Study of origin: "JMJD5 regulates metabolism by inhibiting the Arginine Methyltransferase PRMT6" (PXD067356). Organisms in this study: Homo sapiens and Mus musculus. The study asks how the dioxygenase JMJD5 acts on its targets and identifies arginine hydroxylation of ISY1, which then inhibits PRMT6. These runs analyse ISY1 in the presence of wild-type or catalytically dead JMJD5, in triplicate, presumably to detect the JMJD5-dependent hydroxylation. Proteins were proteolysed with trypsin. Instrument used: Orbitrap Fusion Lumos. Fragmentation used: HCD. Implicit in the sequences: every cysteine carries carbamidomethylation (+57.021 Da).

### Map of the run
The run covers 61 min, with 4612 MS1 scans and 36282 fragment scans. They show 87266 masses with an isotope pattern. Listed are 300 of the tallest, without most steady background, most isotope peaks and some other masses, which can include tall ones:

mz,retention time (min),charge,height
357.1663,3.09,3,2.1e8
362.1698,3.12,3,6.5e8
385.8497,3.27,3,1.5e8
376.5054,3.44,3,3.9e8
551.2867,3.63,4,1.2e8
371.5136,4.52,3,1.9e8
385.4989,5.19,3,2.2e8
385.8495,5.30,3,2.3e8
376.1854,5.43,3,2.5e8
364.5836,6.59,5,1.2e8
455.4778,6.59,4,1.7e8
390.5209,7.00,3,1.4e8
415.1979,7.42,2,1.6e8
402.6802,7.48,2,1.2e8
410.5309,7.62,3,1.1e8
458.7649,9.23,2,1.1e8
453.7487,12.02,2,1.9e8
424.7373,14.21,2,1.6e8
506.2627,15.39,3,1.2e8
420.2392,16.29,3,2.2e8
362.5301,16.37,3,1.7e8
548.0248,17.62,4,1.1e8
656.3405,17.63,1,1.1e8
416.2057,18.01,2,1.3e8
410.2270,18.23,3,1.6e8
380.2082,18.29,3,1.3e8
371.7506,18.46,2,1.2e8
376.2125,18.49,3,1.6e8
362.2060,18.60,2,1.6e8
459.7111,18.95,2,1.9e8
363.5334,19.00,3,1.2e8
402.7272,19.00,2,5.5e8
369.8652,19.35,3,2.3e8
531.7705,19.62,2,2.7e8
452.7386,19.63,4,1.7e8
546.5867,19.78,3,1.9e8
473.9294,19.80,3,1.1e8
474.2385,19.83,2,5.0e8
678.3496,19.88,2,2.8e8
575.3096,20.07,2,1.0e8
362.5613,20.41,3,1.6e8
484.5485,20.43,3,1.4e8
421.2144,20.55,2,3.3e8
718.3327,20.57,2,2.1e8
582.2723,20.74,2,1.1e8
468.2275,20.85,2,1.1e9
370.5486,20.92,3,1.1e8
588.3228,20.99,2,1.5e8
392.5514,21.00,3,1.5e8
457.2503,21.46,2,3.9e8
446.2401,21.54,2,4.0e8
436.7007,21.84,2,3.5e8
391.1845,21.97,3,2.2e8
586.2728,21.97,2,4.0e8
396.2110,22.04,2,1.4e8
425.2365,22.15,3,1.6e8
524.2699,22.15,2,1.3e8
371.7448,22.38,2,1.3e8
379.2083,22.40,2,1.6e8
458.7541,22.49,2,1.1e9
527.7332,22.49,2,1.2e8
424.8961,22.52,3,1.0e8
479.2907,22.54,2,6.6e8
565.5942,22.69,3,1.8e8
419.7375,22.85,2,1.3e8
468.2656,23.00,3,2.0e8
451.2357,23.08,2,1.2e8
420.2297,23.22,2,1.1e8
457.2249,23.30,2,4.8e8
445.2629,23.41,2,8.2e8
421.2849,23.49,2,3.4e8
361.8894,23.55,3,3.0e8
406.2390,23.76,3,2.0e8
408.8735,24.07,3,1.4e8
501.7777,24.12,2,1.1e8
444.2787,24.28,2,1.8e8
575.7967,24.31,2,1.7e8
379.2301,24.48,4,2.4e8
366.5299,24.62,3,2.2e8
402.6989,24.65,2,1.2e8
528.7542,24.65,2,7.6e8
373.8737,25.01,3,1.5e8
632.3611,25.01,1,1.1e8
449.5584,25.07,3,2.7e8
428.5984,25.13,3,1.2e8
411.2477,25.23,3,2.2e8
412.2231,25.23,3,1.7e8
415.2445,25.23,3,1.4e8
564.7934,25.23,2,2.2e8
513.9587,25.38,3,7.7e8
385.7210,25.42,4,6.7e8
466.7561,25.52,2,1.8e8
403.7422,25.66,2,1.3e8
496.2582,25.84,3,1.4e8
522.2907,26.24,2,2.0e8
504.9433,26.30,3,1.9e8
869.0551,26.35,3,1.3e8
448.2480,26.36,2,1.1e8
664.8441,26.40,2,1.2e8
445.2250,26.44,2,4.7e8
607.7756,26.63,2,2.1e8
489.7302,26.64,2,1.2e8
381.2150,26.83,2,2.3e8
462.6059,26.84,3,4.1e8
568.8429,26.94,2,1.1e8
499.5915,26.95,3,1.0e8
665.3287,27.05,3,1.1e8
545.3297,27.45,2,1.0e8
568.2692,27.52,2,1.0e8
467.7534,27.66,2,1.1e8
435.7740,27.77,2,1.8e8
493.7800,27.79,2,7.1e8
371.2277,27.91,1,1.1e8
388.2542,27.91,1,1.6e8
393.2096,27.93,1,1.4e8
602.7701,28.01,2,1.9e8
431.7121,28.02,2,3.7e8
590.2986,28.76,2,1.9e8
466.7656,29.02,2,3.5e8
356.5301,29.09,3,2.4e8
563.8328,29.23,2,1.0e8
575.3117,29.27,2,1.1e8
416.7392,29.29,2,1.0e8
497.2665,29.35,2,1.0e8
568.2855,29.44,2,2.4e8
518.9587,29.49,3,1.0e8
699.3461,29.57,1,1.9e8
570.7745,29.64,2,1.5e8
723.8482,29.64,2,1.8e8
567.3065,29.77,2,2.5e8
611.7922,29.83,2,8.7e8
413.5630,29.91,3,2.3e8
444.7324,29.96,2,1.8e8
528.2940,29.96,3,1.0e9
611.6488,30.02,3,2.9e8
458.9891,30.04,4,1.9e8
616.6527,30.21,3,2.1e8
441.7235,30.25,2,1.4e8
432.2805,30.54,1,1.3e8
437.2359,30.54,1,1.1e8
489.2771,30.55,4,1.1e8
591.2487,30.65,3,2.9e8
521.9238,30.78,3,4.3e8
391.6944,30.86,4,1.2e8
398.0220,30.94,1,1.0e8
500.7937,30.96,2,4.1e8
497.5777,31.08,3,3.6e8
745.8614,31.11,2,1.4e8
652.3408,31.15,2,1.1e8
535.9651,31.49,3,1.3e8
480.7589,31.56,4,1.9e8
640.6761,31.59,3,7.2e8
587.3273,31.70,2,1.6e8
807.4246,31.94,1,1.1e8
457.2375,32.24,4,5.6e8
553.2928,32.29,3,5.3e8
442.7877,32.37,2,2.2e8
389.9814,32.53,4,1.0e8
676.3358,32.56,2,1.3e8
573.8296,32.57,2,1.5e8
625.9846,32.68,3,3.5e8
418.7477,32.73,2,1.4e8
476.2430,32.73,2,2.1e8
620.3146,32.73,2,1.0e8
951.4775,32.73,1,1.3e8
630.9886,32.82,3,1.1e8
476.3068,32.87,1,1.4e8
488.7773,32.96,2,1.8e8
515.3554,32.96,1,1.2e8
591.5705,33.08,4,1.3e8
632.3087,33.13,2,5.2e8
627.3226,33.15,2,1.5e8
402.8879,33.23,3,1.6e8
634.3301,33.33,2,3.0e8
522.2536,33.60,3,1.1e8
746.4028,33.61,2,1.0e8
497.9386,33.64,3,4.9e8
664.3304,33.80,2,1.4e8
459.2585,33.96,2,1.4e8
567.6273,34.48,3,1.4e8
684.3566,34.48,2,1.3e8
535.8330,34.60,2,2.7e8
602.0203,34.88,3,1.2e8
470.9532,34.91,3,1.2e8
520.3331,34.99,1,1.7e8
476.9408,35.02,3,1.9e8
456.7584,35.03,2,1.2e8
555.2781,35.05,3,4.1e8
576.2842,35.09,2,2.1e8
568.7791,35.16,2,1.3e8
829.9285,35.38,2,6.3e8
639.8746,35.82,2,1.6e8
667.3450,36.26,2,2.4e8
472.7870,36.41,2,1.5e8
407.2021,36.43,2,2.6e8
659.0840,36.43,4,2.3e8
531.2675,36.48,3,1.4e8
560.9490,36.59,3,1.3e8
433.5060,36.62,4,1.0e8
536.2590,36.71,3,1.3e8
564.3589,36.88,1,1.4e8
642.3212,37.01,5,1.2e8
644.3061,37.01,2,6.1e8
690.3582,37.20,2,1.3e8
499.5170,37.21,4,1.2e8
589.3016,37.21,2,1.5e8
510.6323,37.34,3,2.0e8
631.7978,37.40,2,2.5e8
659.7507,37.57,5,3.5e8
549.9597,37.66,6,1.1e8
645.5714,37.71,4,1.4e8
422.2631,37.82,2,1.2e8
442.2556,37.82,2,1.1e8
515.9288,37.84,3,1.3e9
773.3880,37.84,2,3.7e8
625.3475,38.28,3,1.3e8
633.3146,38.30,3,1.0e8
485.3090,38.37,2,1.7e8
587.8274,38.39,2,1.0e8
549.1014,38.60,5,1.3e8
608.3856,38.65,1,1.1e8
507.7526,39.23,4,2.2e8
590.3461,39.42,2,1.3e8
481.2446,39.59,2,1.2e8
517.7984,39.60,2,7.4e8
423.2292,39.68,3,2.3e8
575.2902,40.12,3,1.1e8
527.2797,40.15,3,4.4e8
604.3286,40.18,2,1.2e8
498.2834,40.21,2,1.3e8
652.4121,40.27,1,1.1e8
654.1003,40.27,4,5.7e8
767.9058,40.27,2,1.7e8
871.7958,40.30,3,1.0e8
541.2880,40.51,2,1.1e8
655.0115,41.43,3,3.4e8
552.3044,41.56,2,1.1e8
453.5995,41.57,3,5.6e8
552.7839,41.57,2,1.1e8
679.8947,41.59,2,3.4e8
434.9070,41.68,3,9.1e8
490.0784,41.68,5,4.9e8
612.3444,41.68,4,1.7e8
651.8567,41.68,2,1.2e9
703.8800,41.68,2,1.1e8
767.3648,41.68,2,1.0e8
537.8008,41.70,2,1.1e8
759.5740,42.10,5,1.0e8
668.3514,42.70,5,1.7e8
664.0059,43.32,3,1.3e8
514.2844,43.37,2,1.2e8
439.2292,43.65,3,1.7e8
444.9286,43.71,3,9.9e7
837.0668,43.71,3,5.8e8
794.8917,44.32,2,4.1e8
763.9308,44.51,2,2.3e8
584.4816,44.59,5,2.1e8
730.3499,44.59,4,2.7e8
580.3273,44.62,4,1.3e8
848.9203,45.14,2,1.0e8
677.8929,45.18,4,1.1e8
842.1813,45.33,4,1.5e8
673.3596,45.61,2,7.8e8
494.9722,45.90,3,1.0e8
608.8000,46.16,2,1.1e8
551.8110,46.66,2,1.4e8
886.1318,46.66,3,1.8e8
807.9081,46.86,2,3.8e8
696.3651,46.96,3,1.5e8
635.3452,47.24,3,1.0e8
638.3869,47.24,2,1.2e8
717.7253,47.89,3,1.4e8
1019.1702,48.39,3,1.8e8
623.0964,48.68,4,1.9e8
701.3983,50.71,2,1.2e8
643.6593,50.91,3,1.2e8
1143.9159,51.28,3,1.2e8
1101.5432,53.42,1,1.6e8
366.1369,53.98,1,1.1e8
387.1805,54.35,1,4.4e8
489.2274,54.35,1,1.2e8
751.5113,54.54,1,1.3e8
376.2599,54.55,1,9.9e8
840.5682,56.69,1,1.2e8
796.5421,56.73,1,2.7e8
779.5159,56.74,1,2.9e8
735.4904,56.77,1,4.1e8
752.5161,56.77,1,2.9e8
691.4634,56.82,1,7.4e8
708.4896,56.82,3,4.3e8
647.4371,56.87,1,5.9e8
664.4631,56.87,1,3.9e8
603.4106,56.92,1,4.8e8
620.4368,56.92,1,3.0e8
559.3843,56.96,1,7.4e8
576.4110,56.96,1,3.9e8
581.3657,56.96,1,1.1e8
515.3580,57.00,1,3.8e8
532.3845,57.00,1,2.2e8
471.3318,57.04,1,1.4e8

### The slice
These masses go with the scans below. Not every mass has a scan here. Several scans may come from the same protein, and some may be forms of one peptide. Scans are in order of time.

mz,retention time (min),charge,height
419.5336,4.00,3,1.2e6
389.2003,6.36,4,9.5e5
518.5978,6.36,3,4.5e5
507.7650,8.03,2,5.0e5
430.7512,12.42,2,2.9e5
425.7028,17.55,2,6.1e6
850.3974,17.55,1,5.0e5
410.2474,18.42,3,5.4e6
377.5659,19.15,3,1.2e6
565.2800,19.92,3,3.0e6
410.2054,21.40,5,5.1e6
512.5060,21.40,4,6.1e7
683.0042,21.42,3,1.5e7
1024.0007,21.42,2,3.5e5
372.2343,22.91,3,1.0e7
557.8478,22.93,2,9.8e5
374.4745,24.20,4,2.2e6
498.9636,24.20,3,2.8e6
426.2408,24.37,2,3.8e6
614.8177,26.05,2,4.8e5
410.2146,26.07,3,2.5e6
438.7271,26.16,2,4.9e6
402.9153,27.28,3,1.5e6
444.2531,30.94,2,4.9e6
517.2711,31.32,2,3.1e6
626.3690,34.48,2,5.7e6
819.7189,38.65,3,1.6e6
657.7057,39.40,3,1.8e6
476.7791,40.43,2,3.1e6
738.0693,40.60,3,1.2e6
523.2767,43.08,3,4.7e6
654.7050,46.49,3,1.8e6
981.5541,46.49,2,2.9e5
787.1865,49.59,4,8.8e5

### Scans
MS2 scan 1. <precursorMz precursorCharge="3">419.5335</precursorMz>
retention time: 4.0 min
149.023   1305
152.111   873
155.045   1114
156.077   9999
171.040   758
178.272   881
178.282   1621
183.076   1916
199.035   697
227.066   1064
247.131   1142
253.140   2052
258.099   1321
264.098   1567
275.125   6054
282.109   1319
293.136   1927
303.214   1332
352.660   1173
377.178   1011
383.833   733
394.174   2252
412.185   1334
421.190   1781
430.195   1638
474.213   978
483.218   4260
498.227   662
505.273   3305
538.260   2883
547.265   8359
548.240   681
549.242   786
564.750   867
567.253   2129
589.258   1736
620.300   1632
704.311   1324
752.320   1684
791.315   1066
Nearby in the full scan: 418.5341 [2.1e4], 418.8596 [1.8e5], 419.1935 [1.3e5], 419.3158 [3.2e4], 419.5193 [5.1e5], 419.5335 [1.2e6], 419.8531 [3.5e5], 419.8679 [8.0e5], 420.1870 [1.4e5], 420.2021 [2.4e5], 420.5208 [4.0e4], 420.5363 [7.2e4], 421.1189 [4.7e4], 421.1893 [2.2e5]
What each peak is: 152.111 [y2++], 253.140 [y4++], 303.214 [y2], 352.660 [y6-NH3++], 505.273 [y4], 538.260 [y9-H2O++], 547.265 [y9++], 620.300 [y5], 752.320 [b6]
Putative peptide: YSRETDSDRK, 90%
Protein: RNA-binding protein 6 (RBM6, P78332)

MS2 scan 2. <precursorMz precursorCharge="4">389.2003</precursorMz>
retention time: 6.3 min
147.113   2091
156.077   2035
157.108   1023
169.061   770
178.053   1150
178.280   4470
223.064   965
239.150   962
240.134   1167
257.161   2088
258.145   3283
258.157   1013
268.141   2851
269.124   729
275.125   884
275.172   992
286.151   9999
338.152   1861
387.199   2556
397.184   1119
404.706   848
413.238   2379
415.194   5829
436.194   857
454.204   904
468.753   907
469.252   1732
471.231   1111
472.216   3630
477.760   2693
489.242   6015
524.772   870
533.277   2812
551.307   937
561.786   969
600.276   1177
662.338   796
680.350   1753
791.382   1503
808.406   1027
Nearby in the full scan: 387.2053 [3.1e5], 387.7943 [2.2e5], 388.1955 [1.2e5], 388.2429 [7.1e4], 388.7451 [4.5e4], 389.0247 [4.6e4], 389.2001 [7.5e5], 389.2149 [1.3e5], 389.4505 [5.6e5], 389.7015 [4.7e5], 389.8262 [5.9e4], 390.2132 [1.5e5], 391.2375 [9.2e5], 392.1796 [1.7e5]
What each peak is: 147.113 [y1], 257.161 [y2-H2O], 258.145 [y2-NH3], 258.157 [a2], 268.141 [b2-H2O], 269.124 [b2-NH3], 275.172 [y2], 286.151 [b2], 387.199 [a3], 397.184 [b3-H2O], 413.238 [y7++], 415.194 [b3], 454.204 [b4-H2O], 468.753 [y8-H2O++], 469.252 [y4], 472.216 [b4], 477.760 [y8++], 533.277 [y9-NH3++], 561.786 [y10-NH3++], 600.276 [b5]
Putative peptide: REEGQESRLGHQK, 99%
Protein: RNA-binding protein 6 (RBM6, P78332)

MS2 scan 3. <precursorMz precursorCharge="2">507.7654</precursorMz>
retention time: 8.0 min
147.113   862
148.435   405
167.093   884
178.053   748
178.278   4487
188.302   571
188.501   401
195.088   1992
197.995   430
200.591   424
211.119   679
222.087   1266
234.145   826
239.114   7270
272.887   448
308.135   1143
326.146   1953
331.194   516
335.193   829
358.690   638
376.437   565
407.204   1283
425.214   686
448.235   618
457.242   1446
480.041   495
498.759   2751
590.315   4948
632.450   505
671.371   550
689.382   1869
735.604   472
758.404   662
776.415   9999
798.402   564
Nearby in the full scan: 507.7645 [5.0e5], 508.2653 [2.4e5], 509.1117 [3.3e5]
What each peak is: 147.113 [y1], 211.119 [a2], 234.145 [y2], 239.114 [b2], 308.135 [b3-H2O], 326.146 [b3], 335.193 [y3], 407.204 [b4-H2O], 425.214 [b4], 448.235 [y9-H2O++], 457.242 [y9++], 498.759 [parent-H2O++], 590.315 [y6], 671.371 [y7-H2O], 689.382 [y7], 758.404 [y8-H2O], 776.415 [y8]
Putative peptide: THSVPSATSK, 99%
Protein: Aftiphilin (AFTPH, Q6ULP2)

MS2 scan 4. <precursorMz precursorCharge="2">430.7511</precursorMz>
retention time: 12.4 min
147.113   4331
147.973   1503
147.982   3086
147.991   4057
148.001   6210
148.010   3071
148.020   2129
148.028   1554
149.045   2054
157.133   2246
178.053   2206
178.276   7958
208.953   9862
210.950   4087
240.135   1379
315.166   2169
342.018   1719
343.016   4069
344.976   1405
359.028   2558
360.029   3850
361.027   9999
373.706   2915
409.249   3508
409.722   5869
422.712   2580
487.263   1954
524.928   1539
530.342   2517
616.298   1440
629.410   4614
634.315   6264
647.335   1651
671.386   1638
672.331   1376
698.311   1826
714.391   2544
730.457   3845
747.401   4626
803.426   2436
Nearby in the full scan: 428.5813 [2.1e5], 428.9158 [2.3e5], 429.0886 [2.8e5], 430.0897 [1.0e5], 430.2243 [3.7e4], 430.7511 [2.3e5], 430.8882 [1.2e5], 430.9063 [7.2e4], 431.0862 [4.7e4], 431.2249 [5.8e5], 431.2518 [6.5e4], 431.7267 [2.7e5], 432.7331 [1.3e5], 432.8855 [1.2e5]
What each peak is: 147.113 [y1], 487.263 [b4], 530.342 [y4], 629.410 [y5], 714.391 [b6], 730.457 [y6]
Putative peptide: [Carbamyl]-STVRVQK, 30%
Protein: ATP-dependent RNA helicase DHX8 (DHX8, Q14562), if the peptide is right

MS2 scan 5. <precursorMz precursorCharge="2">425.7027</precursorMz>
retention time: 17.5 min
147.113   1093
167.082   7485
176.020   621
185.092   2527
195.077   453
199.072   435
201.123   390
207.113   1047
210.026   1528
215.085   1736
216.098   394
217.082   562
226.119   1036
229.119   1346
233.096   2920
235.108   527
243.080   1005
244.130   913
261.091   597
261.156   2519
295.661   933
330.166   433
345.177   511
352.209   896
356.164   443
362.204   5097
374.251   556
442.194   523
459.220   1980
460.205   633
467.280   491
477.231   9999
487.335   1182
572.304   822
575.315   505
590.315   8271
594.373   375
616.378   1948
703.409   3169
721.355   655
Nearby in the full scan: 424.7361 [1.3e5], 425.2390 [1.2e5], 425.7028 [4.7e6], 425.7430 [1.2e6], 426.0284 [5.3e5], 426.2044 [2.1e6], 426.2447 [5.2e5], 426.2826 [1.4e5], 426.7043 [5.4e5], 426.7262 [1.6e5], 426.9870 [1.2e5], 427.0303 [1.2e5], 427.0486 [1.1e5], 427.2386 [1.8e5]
What each peak is: 147.113 [y1], 199.072 [internal DT-H2O], 201.123 [internal LD-CO], 216.098 [internal TN], 217.082 [internal DT], 229.119 [internal LD], 233.096 [a2], 243.080 [b2-H2O], 244.130 [y2-NH3], 261.091 [b2], 261.156 [y2], 295.661 [y5++], 330.166 [internal LDT], 345.177 [y3-NH3], 356.164 [b3-H2O], 362.204 [y3], 459.220 [y4-H2O], 460.205 [y4-NH3], 477.231 [y4], 572.304 [y5-H2O], 590.315 [y5], 721.355 [y6]
Putative peptide: EMLDTNK, 99%
Protein: AP-3 complex subunit beta-2 (AP3B2, Q13367)
Likely also present: FSELARK, charge 2, m/z 425.74; its peaks: 235.108 [b2], 374.251 [y3], 487.335 [y4], 616.378 [y5], 703.409 [y6]

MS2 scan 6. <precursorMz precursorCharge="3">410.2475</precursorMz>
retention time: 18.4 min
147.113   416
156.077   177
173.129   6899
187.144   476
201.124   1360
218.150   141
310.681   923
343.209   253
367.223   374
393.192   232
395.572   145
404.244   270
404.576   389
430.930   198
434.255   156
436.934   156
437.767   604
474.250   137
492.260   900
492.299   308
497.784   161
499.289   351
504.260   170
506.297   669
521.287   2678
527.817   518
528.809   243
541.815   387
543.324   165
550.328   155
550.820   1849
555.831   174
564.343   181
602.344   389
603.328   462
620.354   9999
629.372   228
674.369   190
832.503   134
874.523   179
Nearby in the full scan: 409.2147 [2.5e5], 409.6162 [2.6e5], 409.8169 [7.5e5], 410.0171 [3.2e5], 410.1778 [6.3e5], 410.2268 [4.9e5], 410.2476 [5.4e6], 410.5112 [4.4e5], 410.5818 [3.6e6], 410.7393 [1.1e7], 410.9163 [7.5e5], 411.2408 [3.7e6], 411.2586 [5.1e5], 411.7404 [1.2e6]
What each peak is: 147.113 [y1], 187.144 [a2], 201.124 [y2-NH3], 218.150 [y2], 404.244 [parent-H2O+++], 404.576 [parent-NH3+++], 437.767 [b7++], 497.784 [b8-NH3++], 499.289 [y8-NH3++], 506.297 [b8++], 541.815 [b9++], 555.831 [y9-NH3++], 564.343 [y9++], 674.369 [y5], 874.523 [b7]
Putative peptide: TIRLAYRHAK, 99%
Protein: SCL-interrupting locus protein (STIL, Q15468)
Likely also present: SIVSRMK, charge 2, m/z 410.74; its peaks: 434.255 [y3], 521.287 [y4], 543.324 [b5], 620.354 [y5]

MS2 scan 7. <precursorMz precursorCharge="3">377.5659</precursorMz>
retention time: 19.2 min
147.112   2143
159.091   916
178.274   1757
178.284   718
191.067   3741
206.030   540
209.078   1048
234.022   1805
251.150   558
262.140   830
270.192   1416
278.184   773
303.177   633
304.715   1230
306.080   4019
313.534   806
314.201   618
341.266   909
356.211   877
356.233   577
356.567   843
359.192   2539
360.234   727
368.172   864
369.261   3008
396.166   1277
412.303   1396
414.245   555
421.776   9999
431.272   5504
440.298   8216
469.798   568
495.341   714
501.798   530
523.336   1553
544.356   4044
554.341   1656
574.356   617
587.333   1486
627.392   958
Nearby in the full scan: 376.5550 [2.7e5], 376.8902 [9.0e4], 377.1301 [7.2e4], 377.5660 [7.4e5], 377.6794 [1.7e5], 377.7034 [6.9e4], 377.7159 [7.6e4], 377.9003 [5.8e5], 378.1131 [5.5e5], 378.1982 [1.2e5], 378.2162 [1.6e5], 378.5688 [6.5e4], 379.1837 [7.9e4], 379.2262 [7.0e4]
What each peak is: 147.112 [y1], 270.192 [b2], 341.266 [a3], 356.233 [parent-CH4SO+++], 360.234 [y3], 369.261 [b3], 412.303 [a4], 414.245 [y4-NH3], 431.272 [y4], 440.298 [b4], 523.336 [b5-CH4SO], 544.356 [y5], 587.333 [b5], 627.392 [y6-CH4SO]
Putative peptide: RIVAM[Oxidation]IARGK, 99%
Protein: AP-3 complex subunit beta-2 (AP3B2, Q13367)

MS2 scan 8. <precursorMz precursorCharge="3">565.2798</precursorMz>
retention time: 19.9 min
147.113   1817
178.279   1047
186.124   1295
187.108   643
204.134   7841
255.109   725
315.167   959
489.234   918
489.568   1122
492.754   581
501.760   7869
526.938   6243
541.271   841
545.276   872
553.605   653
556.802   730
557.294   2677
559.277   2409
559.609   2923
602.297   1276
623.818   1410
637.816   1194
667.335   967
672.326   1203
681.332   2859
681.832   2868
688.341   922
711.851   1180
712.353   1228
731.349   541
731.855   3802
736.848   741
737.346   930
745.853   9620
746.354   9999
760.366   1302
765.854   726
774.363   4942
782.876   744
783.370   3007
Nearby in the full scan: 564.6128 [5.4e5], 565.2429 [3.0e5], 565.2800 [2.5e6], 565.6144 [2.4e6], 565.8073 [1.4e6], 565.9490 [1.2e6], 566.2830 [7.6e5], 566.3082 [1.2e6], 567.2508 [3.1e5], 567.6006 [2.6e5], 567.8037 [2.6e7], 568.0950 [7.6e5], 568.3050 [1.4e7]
What each peak is: 147.113 [y1], 186.124 [y2-H2O], 187.108 [y2-NH3], 204.134 [y2], 255.109 [b2-NH3], 315.167 [y3-H2O], 526.938 [y14+++], 545.276 [b9++], 559.277 [parent-H2O+++], 559.609 [parent-NH3+++], 602.297 [b10++], 637.816 [b11++], 672.326 [b12-H2O++], 681.332 [b12++], 681.832 [b12++ M+1], 711.851 [y13++], 712.353 [y13++ M+1], 736.848 [b13-H2O++], 737.346 [b13-NH3++], 745.853 [b13++], 746.354 [b13++ M+1], 765.854 [b14-NH3++], 774.363 [b14++]
Putative peptide: DRGVTRFQENASEGK, 99%
Protein: RNA-binding protein 6 (RBM6, P78332)

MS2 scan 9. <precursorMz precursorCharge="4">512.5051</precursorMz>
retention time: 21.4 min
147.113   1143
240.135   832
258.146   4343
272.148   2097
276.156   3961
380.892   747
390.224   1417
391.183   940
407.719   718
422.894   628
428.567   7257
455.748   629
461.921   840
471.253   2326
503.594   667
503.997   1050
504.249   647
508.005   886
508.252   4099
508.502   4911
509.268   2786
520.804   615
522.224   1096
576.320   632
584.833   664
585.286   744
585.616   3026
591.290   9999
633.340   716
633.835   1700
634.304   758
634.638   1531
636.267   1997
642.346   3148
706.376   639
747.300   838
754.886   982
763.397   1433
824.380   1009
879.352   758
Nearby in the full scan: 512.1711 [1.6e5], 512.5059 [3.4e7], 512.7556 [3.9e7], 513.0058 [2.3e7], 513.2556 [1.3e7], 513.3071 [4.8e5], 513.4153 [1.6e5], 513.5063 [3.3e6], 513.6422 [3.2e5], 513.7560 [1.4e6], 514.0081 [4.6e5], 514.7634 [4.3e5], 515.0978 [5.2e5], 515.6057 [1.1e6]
What each peak is: 147.113 [y1], 258.146 [y2-H2O], 276.156 [y2], 391.183 [y3], 508.005 [parent-H2O++++], 508.252 [b9++], 634.304 [b17+++], 634.638 [b17+++ M+1]
Putative peptide: KDVMLQNGETPKDLSDEK, 90%
Protein: Chromodomain-helicase-DNA-binding protein 4 (Chd4, Q6PDQ2, Mus musculus)

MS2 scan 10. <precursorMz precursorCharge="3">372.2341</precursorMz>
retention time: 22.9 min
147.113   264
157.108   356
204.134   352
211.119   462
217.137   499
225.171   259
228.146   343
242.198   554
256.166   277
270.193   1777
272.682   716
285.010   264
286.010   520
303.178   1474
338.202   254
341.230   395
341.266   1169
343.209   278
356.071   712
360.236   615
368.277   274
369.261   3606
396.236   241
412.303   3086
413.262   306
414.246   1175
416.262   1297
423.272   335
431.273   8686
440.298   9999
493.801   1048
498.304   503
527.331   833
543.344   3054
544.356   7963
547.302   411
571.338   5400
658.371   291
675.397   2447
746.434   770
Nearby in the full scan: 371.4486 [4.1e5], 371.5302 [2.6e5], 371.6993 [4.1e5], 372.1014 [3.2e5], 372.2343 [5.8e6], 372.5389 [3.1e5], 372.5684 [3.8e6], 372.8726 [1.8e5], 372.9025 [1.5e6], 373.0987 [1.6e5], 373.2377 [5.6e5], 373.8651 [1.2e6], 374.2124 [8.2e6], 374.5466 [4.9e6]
Against scan 7, this peptide measures about 16.00 Da lighter. Recurring here: scan 7's b2, b3, b4, y1, y3, y4 and y5. Shifted by that mass: scan 7's b5 to 571.338.
What each peak is: 147.113 [y1], 204.134 [y2], 228.146 [internal AR], 242.198 [a2], 270.193 [b2], 272.682 [y5++], 338.202 [y6++], 341.230 [internal IAR], 341.266 [a3], 343.209 [y3-NH3], 360.236 [y3], 369.261 [b3], 412.303 [a4], 413.262 [y4-H2O], 414.246 [y4-NH3], 423.272 [b4-NH3], 431.273 [y4], 440.298 [b4], 527.331 [y5-NH3], 543.344 [a5], 544.356 [y5], 571.338 [b5], 658.371 [y6-NH3], 675.397 [y6], 746.434 [y7]
Putative peptide: RIVAMIARGK, 99%
Protein: AP-3 complex subunit beta-2 (AP3B2, Q13367)

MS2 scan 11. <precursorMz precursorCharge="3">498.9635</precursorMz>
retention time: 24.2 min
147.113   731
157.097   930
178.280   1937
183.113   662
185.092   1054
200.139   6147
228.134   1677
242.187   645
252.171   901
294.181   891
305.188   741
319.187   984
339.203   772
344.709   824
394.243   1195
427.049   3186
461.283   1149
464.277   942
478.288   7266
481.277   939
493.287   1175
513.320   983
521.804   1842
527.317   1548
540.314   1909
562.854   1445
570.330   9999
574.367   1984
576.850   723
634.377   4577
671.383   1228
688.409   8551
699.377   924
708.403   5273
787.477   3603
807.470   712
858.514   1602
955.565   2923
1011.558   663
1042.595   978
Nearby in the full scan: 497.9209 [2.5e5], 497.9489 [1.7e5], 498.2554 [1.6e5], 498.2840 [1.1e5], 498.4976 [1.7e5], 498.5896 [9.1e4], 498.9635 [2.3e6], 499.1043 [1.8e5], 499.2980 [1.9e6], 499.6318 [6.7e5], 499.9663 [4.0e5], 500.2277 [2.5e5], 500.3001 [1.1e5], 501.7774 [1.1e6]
What each peak is: 147.113 [y1], 157.097 [internal PS-CO], 185.092 [internal PS], 200.139 [a2], 228.134 [b2], 242.187 [internal LK], 319.187 [b6++], 339.203 [b3-NH3], 344.709 [y6++], 394.243 [y7++], 461.283 [y4], 478.288 [y9++], 493.287 [parent-NH3+++], 521.804 [y10++], 540.314 [b5], 570.330 [y11++], 574.367 [y5], 634.377 [y12++], 671.383 [y6-NH3], 688.409 [y6], 708.403 [b7], 787.477 [y7], 807.470 [b8], 858.514 [y8], 955.565 [y9], 1042.595 [y10]
Putative peptide: NLKPSPAVNLRTGK, 99%
Protein: SCL-interrupting locus protein (STIL, Q15468)

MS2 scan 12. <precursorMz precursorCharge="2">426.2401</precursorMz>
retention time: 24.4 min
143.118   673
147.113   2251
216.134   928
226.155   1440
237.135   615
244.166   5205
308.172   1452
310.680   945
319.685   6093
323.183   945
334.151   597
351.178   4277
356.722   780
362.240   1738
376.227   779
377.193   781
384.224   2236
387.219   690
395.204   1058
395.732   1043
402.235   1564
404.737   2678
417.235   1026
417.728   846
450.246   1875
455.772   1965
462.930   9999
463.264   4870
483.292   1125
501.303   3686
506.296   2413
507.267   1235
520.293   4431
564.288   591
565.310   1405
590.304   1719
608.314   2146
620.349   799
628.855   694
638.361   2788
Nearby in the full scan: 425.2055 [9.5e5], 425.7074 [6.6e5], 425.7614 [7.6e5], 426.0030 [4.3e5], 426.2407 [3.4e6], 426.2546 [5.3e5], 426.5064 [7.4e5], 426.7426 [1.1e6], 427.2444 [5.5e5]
What each peak is: 147.113 [y1], 226.155 [y2-H2O], 237.135 [internal HV], 244.166 [y2], 310.680 [y6-H2O++], 319.685 [y6++], 323.183 [a3], 351.178 [b3], 376.227 [y7++], 384.224 [y4-H2O], 395.204 [internal HVGT], 402.235 [y4], 417.235 [parent-H2O++], 417.728 [parent-NH3++], 450.246 [b4], 483.292 [y5-H2O], 501.303 [y5], 507.267 [b5], 590.304 [b6-H2O], 608.314 [b6], 620.349 [y6-H2O], 638.361 [y6]
Putative peptide: [Carbamyl]-GLHVGTPK, 90%
Protein: AP-3 complex subunit beta-2 (AP3B2, Q13367)

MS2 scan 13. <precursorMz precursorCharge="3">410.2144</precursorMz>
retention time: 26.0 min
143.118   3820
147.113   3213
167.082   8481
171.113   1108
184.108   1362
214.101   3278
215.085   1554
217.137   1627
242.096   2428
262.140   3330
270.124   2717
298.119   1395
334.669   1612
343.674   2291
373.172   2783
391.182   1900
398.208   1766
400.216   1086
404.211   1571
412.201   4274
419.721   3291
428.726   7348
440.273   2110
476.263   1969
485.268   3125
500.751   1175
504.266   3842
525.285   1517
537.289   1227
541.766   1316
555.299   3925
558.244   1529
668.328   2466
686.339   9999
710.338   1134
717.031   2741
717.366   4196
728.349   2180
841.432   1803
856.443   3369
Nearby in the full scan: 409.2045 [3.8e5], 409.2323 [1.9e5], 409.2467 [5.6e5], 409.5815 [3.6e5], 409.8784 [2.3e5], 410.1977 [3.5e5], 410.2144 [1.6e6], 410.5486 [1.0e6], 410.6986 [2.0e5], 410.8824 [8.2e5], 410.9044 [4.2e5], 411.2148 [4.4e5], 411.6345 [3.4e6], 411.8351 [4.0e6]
What each peak is: 143.118 [internal LG-CO], 147.113 [y1], 171.113 [internal LG], 242.096 [b2-H2O], 334.669 [y5-H2O++], 343.674 [y5++], 400.216 [y6++], 404.211 [parent-H2O+++], 412.201 [b4-H2O], 419.721 [y7-H2O++], 428.726 [y7++], 440.273 [y3], 476.263 [y8-H2O++], 485.268 [y8++], 525.285 [b5-H2O], 537.289 [y4-H2O], 541.766 [b9++], 555.299 [y4], 668.328 [y5-H2O], 686.339 [y5], 856.443 [y7]
Putative peptide: QMLGIMDRHK, 99%
Protein: ATP-dependent RNA helicase DHX8 (DHX8, Q14562)

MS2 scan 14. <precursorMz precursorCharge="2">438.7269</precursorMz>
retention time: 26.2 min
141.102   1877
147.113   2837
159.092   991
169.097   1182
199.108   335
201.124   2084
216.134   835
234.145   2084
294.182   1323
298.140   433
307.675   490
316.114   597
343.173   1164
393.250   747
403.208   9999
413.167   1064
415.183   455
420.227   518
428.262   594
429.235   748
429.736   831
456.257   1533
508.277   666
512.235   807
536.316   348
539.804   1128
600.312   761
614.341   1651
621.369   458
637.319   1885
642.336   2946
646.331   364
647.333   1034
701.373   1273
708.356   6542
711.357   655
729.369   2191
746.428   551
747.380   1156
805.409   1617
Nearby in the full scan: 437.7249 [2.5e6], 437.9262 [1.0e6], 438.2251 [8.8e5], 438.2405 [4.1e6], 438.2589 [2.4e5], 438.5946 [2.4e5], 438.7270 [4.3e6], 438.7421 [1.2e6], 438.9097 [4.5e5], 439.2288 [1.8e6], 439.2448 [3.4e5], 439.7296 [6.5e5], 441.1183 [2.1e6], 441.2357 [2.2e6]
What each peak is: 141.102 [a2], 147.113 [y1], 169.097 [b2], 294.182 [y2], 298.140 [internal PAE], 316.114 [internal AED], 393.250 [y3], 403.208 [y7++], 413.167 [internal PAED], 415.183 [internal AEDV], 508.277 [y4], 512.235 [internal PAEDV], 637.319 [y5], 708.356 [y6], 805.409 [y7]
Putative peptide: APAEDVFK, 99%
Protein: RNA-binding protein 6 (RBM6, P78332)

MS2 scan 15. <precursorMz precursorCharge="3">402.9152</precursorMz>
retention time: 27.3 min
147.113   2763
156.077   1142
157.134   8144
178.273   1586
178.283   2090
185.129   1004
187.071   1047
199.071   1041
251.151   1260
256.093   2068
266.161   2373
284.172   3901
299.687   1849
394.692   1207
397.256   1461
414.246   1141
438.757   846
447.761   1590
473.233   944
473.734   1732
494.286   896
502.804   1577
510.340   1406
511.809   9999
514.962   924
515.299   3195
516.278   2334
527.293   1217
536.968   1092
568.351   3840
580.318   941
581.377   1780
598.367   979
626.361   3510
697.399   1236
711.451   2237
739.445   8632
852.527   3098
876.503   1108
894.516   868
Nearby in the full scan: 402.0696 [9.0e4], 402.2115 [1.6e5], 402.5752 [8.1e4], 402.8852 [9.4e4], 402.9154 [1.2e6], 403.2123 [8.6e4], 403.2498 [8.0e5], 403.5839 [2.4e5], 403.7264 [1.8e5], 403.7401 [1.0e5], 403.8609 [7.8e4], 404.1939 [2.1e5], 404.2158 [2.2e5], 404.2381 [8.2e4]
What each peak is: 147.113 [y1], 157.134 [a2], 185.129 [b2], 251.151 [internal LH], 266.161 [y2-H2O], 284.172 [y2], 397.256 [y3], 502.804 [y9-H2O++], 510.340 [y4], 511.809 [y9++], 527.293 [b5], 568.351 [y10++], 581.377 [y5], 598.367 [a6], 626.361 [b6], 697.399 [b7]
Putative peptide: ALGREVALLHK, 99%
Protein: UV radiation resistance-associated gene protein (UVRAG, Q9P2Y5)

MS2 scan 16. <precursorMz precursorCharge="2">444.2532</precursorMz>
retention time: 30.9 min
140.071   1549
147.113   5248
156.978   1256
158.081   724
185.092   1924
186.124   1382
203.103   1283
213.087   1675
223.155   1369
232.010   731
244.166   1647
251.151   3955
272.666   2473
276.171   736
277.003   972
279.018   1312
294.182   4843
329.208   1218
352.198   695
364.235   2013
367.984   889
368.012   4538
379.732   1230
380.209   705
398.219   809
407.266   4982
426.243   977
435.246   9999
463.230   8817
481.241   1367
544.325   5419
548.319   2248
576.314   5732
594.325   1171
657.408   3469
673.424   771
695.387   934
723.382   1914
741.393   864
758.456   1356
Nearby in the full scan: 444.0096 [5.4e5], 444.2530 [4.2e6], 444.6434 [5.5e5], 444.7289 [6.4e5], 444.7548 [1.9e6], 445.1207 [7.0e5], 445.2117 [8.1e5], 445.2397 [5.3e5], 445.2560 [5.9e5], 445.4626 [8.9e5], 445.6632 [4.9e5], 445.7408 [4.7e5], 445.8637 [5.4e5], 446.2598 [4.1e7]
What each peak is: 147.113 [y1], 203.103 [a2], 213.087 [b2-H2O], 223.155 [internal LH-CO], 251.151 [internal LH], 272.666 [y4++], 276.171 [y2-H2O], 294.182 [y2], 329.208 [y5++], 352.198 [internal TLH], 364.235 [internal LHL], 379.732 [y6++], 398.219 [internal HLF], 407.266 [y3], 435.246 [parent-H2O++], 463.230 [b4-H2O], 481.241 [b4], 544.325 [y4], 576.314 [b5-H2O], 594.325 [b5], 657.408 [y5], 723.382 [b6-H2O], 741.393 [b6], 758.456 [y6]
Putative peptide: ETLHLFK, 99%
Protein: SCL-interrupting locus protein (STIL, Q15468)

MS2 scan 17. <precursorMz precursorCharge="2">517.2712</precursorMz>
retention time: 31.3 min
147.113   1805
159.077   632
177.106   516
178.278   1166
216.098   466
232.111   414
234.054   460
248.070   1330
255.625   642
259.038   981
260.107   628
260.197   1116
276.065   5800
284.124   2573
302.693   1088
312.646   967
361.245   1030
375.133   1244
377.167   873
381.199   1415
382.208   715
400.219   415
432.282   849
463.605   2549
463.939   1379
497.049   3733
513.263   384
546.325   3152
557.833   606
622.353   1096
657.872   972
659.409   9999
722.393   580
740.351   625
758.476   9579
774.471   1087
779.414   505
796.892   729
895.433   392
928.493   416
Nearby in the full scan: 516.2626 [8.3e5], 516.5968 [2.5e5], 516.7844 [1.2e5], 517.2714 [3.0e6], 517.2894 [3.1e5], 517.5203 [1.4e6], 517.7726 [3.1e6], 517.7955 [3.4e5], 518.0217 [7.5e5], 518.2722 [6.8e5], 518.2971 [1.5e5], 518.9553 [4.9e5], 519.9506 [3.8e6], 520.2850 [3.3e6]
What each peak is: 147.113 [y1], 232.111 [internal CV-CO], 248.070 [a2], 260.107 [internal CV], 260.197 [y2], 276.065 [b2], 361.245 [y3], 375.133 [b3], 400.219 [internal LNAT], 432.282 [y4], 546.325 [y5], 659.409 [y6], 758.476 [y7]
Putative peptide: DCVLNATLK, 99%
Protein: SCL-interrupting locus protein (STIL, Q15468)

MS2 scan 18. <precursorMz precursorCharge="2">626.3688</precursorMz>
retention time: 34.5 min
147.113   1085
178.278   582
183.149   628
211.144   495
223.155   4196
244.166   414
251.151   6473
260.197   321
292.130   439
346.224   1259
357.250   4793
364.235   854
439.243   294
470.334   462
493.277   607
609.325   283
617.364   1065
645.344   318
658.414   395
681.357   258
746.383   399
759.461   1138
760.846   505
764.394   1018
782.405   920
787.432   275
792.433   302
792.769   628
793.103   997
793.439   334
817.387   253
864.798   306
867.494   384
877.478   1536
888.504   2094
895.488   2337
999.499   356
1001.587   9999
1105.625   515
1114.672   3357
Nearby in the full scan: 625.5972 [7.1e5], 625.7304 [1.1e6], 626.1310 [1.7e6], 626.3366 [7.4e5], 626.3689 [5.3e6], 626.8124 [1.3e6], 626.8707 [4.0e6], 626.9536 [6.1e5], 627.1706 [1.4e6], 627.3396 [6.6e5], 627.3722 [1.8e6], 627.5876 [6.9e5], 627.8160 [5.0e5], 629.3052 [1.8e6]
What each peak is: 147.113 [y1], 183.149 [internal LP-CO], 211.144 [internal LP], 223.155 [a2], 251.151 [b2], 260.197 [y2], 346.224 [b3-H2O], 357.250 [y3], 364.235 [b3], 439.243 [b8-H2O++], 470.334 [y4], 493.277 [b4], 617.364 [parent-H2O++], 658.414 [y6], 681.357 [b6], 759.461 [y7], 764.394 [b7-H2O], 782.405 [b7], 867.494 [a8], 877.478 [b8-H2O], 888.504 [y8], 895.488 [b8], 1001.587 [y9], 1105.625 [b10], 1114.672 [y10]
Putative peptide: HLLETSTLPIK, 99%
Protein: Aftiphilin (AFTPH, Q6ULP2)

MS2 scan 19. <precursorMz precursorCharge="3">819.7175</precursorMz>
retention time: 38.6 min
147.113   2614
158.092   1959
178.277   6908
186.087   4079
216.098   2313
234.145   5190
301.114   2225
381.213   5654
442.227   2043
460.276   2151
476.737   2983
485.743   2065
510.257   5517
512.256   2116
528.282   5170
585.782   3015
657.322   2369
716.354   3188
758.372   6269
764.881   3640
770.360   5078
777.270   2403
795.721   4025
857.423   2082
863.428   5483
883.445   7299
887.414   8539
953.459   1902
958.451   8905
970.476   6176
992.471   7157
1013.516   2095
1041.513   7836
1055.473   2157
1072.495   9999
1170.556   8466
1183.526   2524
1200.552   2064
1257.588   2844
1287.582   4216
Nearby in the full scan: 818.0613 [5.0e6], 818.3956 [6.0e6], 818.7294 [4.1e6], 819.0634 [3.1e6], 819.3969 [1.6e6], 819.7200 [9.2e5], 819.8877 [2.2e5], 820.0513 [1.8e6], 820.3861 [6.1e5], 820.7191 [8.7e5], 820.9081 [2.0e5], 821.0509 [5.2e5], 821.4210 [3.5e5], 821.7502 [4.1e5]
What each peak is: 147.113 [y1], 158.092 [internal NA-CO], 186.087 [internal NA], 216.098 [internal SQ], 234.145 [y2], 381.213 [y3], 442.227 [b7++], 476.737 [b8-H2O++], 485.743 [b8++], 512.256 [b9-H2O++], 528.282 [y4], 585.782 [b10++], 657.322 [y5], 758.372 [y6], 770.360 [b6], 883.445 [b7], 887.414 [y7], 953.459 [b8-NH3], 958.451 [y8], 970.476 [b8], 1013.516 [a9], 1041.513 [b9], 1055.473 [y9-NH3], 1072.495 [y9], 1170.556 [b10], 1183.526 [y10-NH3], 1200.552 [y10], 1257.588 [b11], 1287.582 [y11]
Putative peptide: NPIRCELSAESQNAETEFFSK, 99%
Protein: SCL-interrupting locus protein (STIL, Q15468)

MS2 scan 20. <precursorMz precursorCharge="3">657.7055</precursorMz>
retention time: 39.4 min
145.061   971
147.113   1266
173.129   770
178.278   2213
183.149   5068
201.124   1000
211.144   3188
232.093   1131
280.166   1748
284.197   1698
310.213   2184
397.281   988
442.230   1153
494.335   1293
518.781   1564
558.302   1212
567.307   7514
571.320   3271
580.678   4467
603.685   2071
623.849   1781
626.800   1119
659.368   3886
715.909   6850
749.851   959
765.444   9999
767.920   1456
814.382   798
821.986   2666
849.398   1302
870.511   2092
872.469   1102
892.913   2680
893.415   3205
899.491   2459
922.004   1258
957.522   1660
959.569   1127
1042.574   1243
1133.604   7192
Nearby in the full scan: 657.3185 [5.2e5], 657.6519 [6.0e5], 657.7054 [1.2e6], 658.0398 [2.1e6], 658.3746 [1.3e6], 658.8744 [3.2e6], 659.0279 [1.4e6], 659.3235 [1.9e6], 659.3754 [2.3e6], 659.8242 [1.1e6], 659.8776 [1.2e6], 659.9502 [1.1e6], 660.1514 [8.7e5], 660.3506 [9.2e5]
What each peak is: 145.061 [b2], 147.113 [y1], 183.149 [internal PI-CO], 211.144 [internal PI], 232.093 [b3], 284.197 [internal VLA], 310.213 [internal PIV], 397.281 [internal IVLA], 442.230 [b5], 494.335 [internal PIVLA], 518.781 [y9++], 558.302 [y10-H2O++], 567.307 [y10++], 571.320 [y5], 580.678 [y16+++], 623.849 [y11++], 659.368 [y12++], 715.909 [y13++], 765.444 [y14++], 821.986 [y15++], 870.511 [y16++], 899.491 [y8], 1133.604 [y10]
Putative peptide: SGSPIVLALPHSQLPQAQK, 99%
Protein: Protein lin-54 homolog (LIN54, Q6MZP7)

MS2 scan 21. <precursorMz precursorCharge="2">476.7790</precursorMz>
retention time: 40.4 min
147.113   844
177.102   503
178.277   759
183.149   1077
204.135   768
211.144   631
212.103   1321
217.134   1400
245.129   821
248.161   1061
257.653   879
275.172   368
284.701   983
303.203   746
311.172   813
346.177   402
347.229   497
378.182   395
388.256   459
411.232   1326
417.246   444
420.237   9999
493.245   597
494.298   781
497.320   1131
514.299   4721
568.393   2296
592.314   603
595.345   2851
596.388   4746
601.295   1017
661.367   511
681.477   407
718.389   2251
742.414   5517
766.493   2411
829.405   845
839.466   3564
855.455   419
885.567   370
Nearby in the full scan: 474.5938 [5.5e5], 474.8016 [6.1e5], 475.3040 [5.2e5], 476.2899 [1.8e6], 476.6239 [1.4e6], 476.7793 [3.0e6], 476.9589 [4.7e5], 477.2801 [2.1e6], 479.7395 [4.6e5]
What each peak is: 147.113 [y1], 183.149 [a2], 211.144 [b2], 217.134 [internal PF-CO], 245.129 [internal PF], 248.161 [y2], 346.177 [internal PFT], 347.229 [y3], 411.232 [y7-H2O++], 420.237 [y7++], 493.245 [internal PFTF], 494.298 [y4], 592.314 [internal PFTFV], 595.345 [y5], 742.414 [y6], 839.466 [y7]
Putative peptide: LPFTFVTK, 99%
Protein: Protein lin-54 homolog (LIN54, Q6MZP7)
Likely also present: AIRVGVIGFPNVGK, charge 3, m/z 476.29; its peaks: 204.135 [y2], 303.203 [y3], 417.246 [y4], 497.320 [b5], 514.299 [y5], 596.388 [b6], 661.367 [y6], 718.389 [y7], 766.493 [b8]

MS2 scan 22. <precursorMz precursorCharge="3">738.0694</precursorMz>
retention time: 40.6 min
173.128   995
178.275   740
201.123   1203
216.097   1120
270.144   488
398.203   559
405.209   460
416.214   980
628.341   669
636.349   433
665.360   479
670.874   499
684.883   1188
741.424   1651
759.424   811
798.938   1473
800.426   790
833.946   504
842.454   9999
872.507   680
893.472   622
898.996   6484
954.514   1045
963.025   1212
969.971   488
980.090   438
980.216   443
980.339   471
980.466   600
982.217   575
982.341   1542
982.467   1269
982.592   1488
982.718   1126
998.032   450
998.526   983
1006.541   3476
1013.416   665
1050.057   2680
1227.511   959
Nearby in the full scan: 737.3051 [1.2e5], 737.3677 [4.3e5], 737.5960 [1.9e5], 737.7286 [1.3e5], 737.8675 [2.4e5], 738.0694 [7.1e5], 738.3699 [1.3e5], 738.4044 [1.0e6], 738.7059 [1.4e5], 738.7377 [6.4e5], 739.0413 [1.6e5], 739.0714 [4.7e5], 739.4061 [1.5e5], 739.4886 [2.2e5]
What each peak is: 173.128 [a2], 201.123 [b2], 216.097 [internal SQ], 270.144 [b3-H2O], 398.203 [b4-H2O], 405.209 [y5], 416.214 [b4], 628.341 [y13++], 684.883 [y14++], 741.424 [y15++], 798.938 [y16++], 800.426 [y9], 833.946 [y17-NH3++], 842.454 [y17++], 898.996 [y18++], 954.514 [y19-NH3++], 963.025 [y19++], 998.032 [y20-NH3++], 998.526 [y11], 1006.541 [y20++], 1050.057 [y21++]
Putative peptide: LSSQISDLLTRPTPALNSGGGK, 99%
Protein: Protein lin-54 homolog (LIN54, Q6MZP7)

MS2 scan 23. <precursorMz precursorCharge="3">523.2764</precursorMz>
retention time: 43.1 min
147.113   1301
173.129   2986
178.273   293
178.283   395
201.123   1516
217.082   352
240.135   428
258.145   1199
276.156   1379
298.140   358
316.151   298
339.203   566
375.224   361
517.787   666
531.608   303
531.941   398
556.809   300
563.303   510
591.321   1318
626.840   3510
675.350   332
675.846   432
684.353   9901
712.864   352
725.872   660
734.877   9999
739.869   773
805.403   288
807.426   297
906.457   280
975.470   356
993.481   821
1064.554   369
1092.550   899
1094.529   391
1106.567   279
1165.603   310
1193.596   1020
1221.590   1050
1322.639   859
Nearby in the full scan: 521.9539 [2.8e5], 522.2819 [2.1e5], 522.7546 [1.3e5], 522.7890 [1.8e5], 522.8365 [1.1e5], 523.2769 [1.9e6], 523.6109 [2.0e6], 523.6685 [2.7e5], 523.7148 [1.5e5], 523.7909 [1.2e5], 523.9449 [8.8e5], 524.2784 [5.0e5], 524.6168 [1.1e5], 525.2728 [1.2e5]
What each peak is: 147.113 [y1], 173.129 [a2], 201.123 [b2], 217.082 [internal TD], 258.145 [y2-H2O], 276.156 [y2], 298.140 [b3-H2O], 316.151 [b3], 375.224 [y3], 517.787 [y9++], 563.303 [y5], 591.321 [y10++], 626.840 [y11++], 675.350 [y12-H2O++], 675.846 [y12-NH3++], 684.353 [y12++], 725.872 [y13-H2O++], 734.877 [y13++], 807.426 [y7], 1064.554 [a10], 1092.550 [b10], 1165.603 [a11], 1193.596 [b11]
Putative peptide: VTDAFARLMSTVEK, 99%
Protein: Aftiphilin (AFTPH, Q6ULP2)

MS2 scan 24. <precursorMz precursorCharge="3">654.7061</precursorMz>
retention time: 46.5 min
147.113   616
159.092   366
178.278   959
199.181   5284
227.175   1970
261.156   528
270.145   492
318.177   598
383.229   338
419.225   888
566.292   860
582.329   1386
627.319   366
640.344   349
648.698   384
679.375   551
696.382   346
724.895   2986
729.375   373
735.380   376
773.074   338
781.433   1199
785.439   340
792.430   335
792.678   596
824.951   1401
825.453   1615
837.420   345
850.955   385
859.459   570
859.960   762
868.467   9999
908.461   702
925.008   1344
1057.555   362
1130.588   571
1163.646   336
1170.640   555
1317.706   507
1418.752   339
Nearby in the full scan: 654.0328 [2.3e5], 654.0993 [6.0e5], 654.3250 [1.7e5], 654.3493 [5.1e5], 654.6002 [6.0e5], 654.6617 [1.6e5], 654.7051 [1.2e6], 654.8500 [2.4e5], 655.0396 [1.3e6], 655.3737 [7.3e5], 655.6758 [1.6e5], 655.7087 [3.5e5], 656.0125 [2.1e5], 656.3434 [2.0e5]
What each peak is: 147.113 [y1], 199.181 [a2], 227.175 [b2], 261.156 [y2], 318.177 [y3], 383.229 [b4-H2O], 419.225 [y4], 566.292 [y5], 582.329 [y10++], 648.698 [parent-H2O+++], 679.375 [y6], 696.382 [y12++], 724.895 [y13++], 781.433 [y14++], 824.951 [y15++], 825.453 [y15++ M+1], 859.459 [y16-H2O++], 859.960 [y16-NH3++], 868.467 [y16++], 925.008 [y17++], 1163.646 [y10], 1170.640 [b11]
Putative peptide: LLSSLGIDTRNILFTGNK, 99%
Protein: Aftiphilin (AFTPH, Q6ULP2)

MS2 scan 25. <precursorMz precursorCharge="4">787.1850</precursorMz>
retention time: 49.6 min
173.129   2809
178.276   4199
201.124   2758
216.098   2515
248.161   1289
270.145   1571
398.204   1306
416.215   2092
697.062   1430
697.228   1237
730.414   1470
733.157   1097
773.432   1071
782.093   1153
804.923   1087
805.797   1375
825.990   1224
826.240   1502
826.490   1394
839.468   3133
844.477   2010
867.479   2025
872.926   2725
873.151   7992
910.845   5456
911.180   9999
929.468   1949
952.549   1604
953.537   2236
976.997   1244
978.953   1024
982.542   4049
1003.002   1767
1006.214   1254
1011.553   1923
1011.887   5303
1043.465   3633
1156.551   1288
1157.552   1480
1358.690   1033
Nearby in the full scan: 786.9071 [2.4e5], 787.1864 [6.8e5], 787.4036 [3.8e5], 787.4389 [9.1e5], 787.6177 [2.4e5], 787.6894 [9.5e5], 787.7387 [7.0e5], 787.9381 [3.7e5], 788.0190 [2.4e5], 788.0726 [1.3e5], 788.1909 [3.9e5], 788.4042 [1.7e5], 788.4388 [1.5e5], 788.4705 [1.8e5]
What each peak is: 173.129 [a2], 201.124 [b2], 216.098 [internal SQ], 248.161 [y2], 270.145 [b3-H2O], 398.204 [b4-H2O], 416.215 [b4], 730.414 [y21+++], 805.797 [y23+++], 839.468 [y7], 867.479 [y17++], 873.151 [y25+++], 910.845 [y26+++], 911.180 [y26+++ M+1], 952.549 [y8], 953.537 [y27+++], 982.542 [y28+++], 1011.553 [y29+++], 1011.887 [y29+++ M+1]
Putative peptide: LSSQISDLLTRPTPALNSGGGKLPFTFVTK, 90%
Protein: Protein lin-54 homolog (LIN54, Q6MZP7)

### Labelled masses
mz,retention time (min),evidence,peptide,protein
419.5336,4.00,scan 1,YSRETDSDRK,RBM6
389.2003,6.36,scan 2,REEGQESRLGHQK,RBM6
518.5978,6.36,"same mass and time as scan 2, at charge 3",REEGQESRLGHQK,RBM6
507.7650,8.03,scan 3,THSVPSATSK,AFTPH
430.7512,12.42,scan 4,[Carbamyl]-STVRVQK (only a guess),"DHX8, if the peptide is right"
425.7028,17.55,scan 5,EMLDTNK,AP3B2
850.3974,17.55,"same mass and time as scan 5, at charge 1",EMLDTNK,AP3B2
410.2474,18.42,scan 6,TIRLAYRHAK,STIL
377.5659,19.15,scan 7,RIVAM[Oxidation]IARGK,AP3B2
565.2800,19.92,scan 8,DRGVTRFQENASEGK,RBM6
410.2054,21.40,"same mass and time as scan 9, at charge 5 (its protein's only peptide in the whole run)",KDVMLQNGETPKDLSDEK,Chd4 (rests on one peptide)
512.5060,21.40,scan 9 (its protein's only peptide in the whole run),KDVMLQNGETPKDLSDEK,Chd4 (rests on one peptide)
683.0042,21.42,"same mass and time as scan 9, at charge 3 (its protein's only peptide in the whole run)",KDVMLQNGETPKDLSDEK,Chd4 (rests on one peptide)
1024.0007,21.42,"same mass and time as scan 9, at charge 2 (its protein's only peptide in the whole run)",KDVMLQNGETPKDLSDEK,Chd4 (rests on one peptide)
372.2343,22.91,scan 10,RIVAMIARGK,AP3B2
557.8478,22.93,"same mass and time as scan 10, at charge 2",RIVAMIARGK,AP3B2
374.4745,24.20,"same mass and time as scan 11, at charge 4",NLKPSPAVNLRTGK,STIL
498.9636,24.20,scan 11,NLKPSPAVNLRTGK,STIL
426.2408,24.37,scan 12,[Carbamyl]-GLHVGTPK,AP3B2
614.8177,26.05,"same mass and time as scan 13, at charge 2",QMLGIMDRHK,DHX8
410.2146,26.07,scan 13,QMLGIMDRHK,DHX8
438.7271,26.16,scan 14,APAEDVFK,RBM6
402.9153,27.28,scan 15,ALGREVALLHK,UVRAG
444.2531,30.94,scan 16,ETLHLFK,STIL
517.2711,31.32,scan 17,DCVLNATLK,STIL
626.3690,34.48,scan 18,HLLETSTLPIK,AFTPH
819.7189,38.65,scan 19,NPIRCELSAESQNAETEFFSK,STIL
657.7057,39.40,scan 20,SGSPIVLALPHSQLPQAQK,LIN54
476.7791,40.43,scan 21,LPFTFVTK,LIN54
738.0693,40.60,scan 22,LSSQISDLLTRPTPALNSGGGK,LIN54
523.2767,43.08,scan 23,VTDAFARLMSTVEK,AFTPH
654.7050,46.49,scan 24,LLSSLGIDTRNILFTGNK,AFTPH
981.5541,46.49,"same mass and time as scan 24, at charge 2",LLSSLGIDTRNILFTGNK,AFTPH
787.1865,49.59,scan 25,LSSQISDLLTRPTPALNSGGGKLPFTFVTK,LIN54

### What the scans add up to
- Scans 1, 2, 8 and 14: 4 peptides of RNA-binding protein 6 (RBM6, P78332). These scans cover residues 607-619, 857-879 and 1033-1042 of its 1123 residues.
- Scans 3, 18, 23 and 24: 4 peptides of Aftiphilin (AFTPH, Q6ULP2). These scans cover residues 620-629, 677-687, 727-744 and 869-882 of its 936 residues.
- Scans 5, 7, 10 and 12: 3 peptides of AP-3 complex subunit beta-2 (AP3B2, Q13367). These scans cover residues 44-50, 60-69 and 905-912 of its 1082 residues.
- Scans 6, 11, 16, 17 and 19: 5 peptides of SCL-interrupting locus protein (STIL, Q15468). These scans cover residues 61-70, 335-341, 349-369, 992-1000 and 1221-1234 of its 1287 residues.
- Scans 20, 21, 22 and 25: 4 peptides of Protein lin-54 homolog (LIN54, Q6MZP7). These scans cover residues 148-166 and 662-691 of its 749 residues.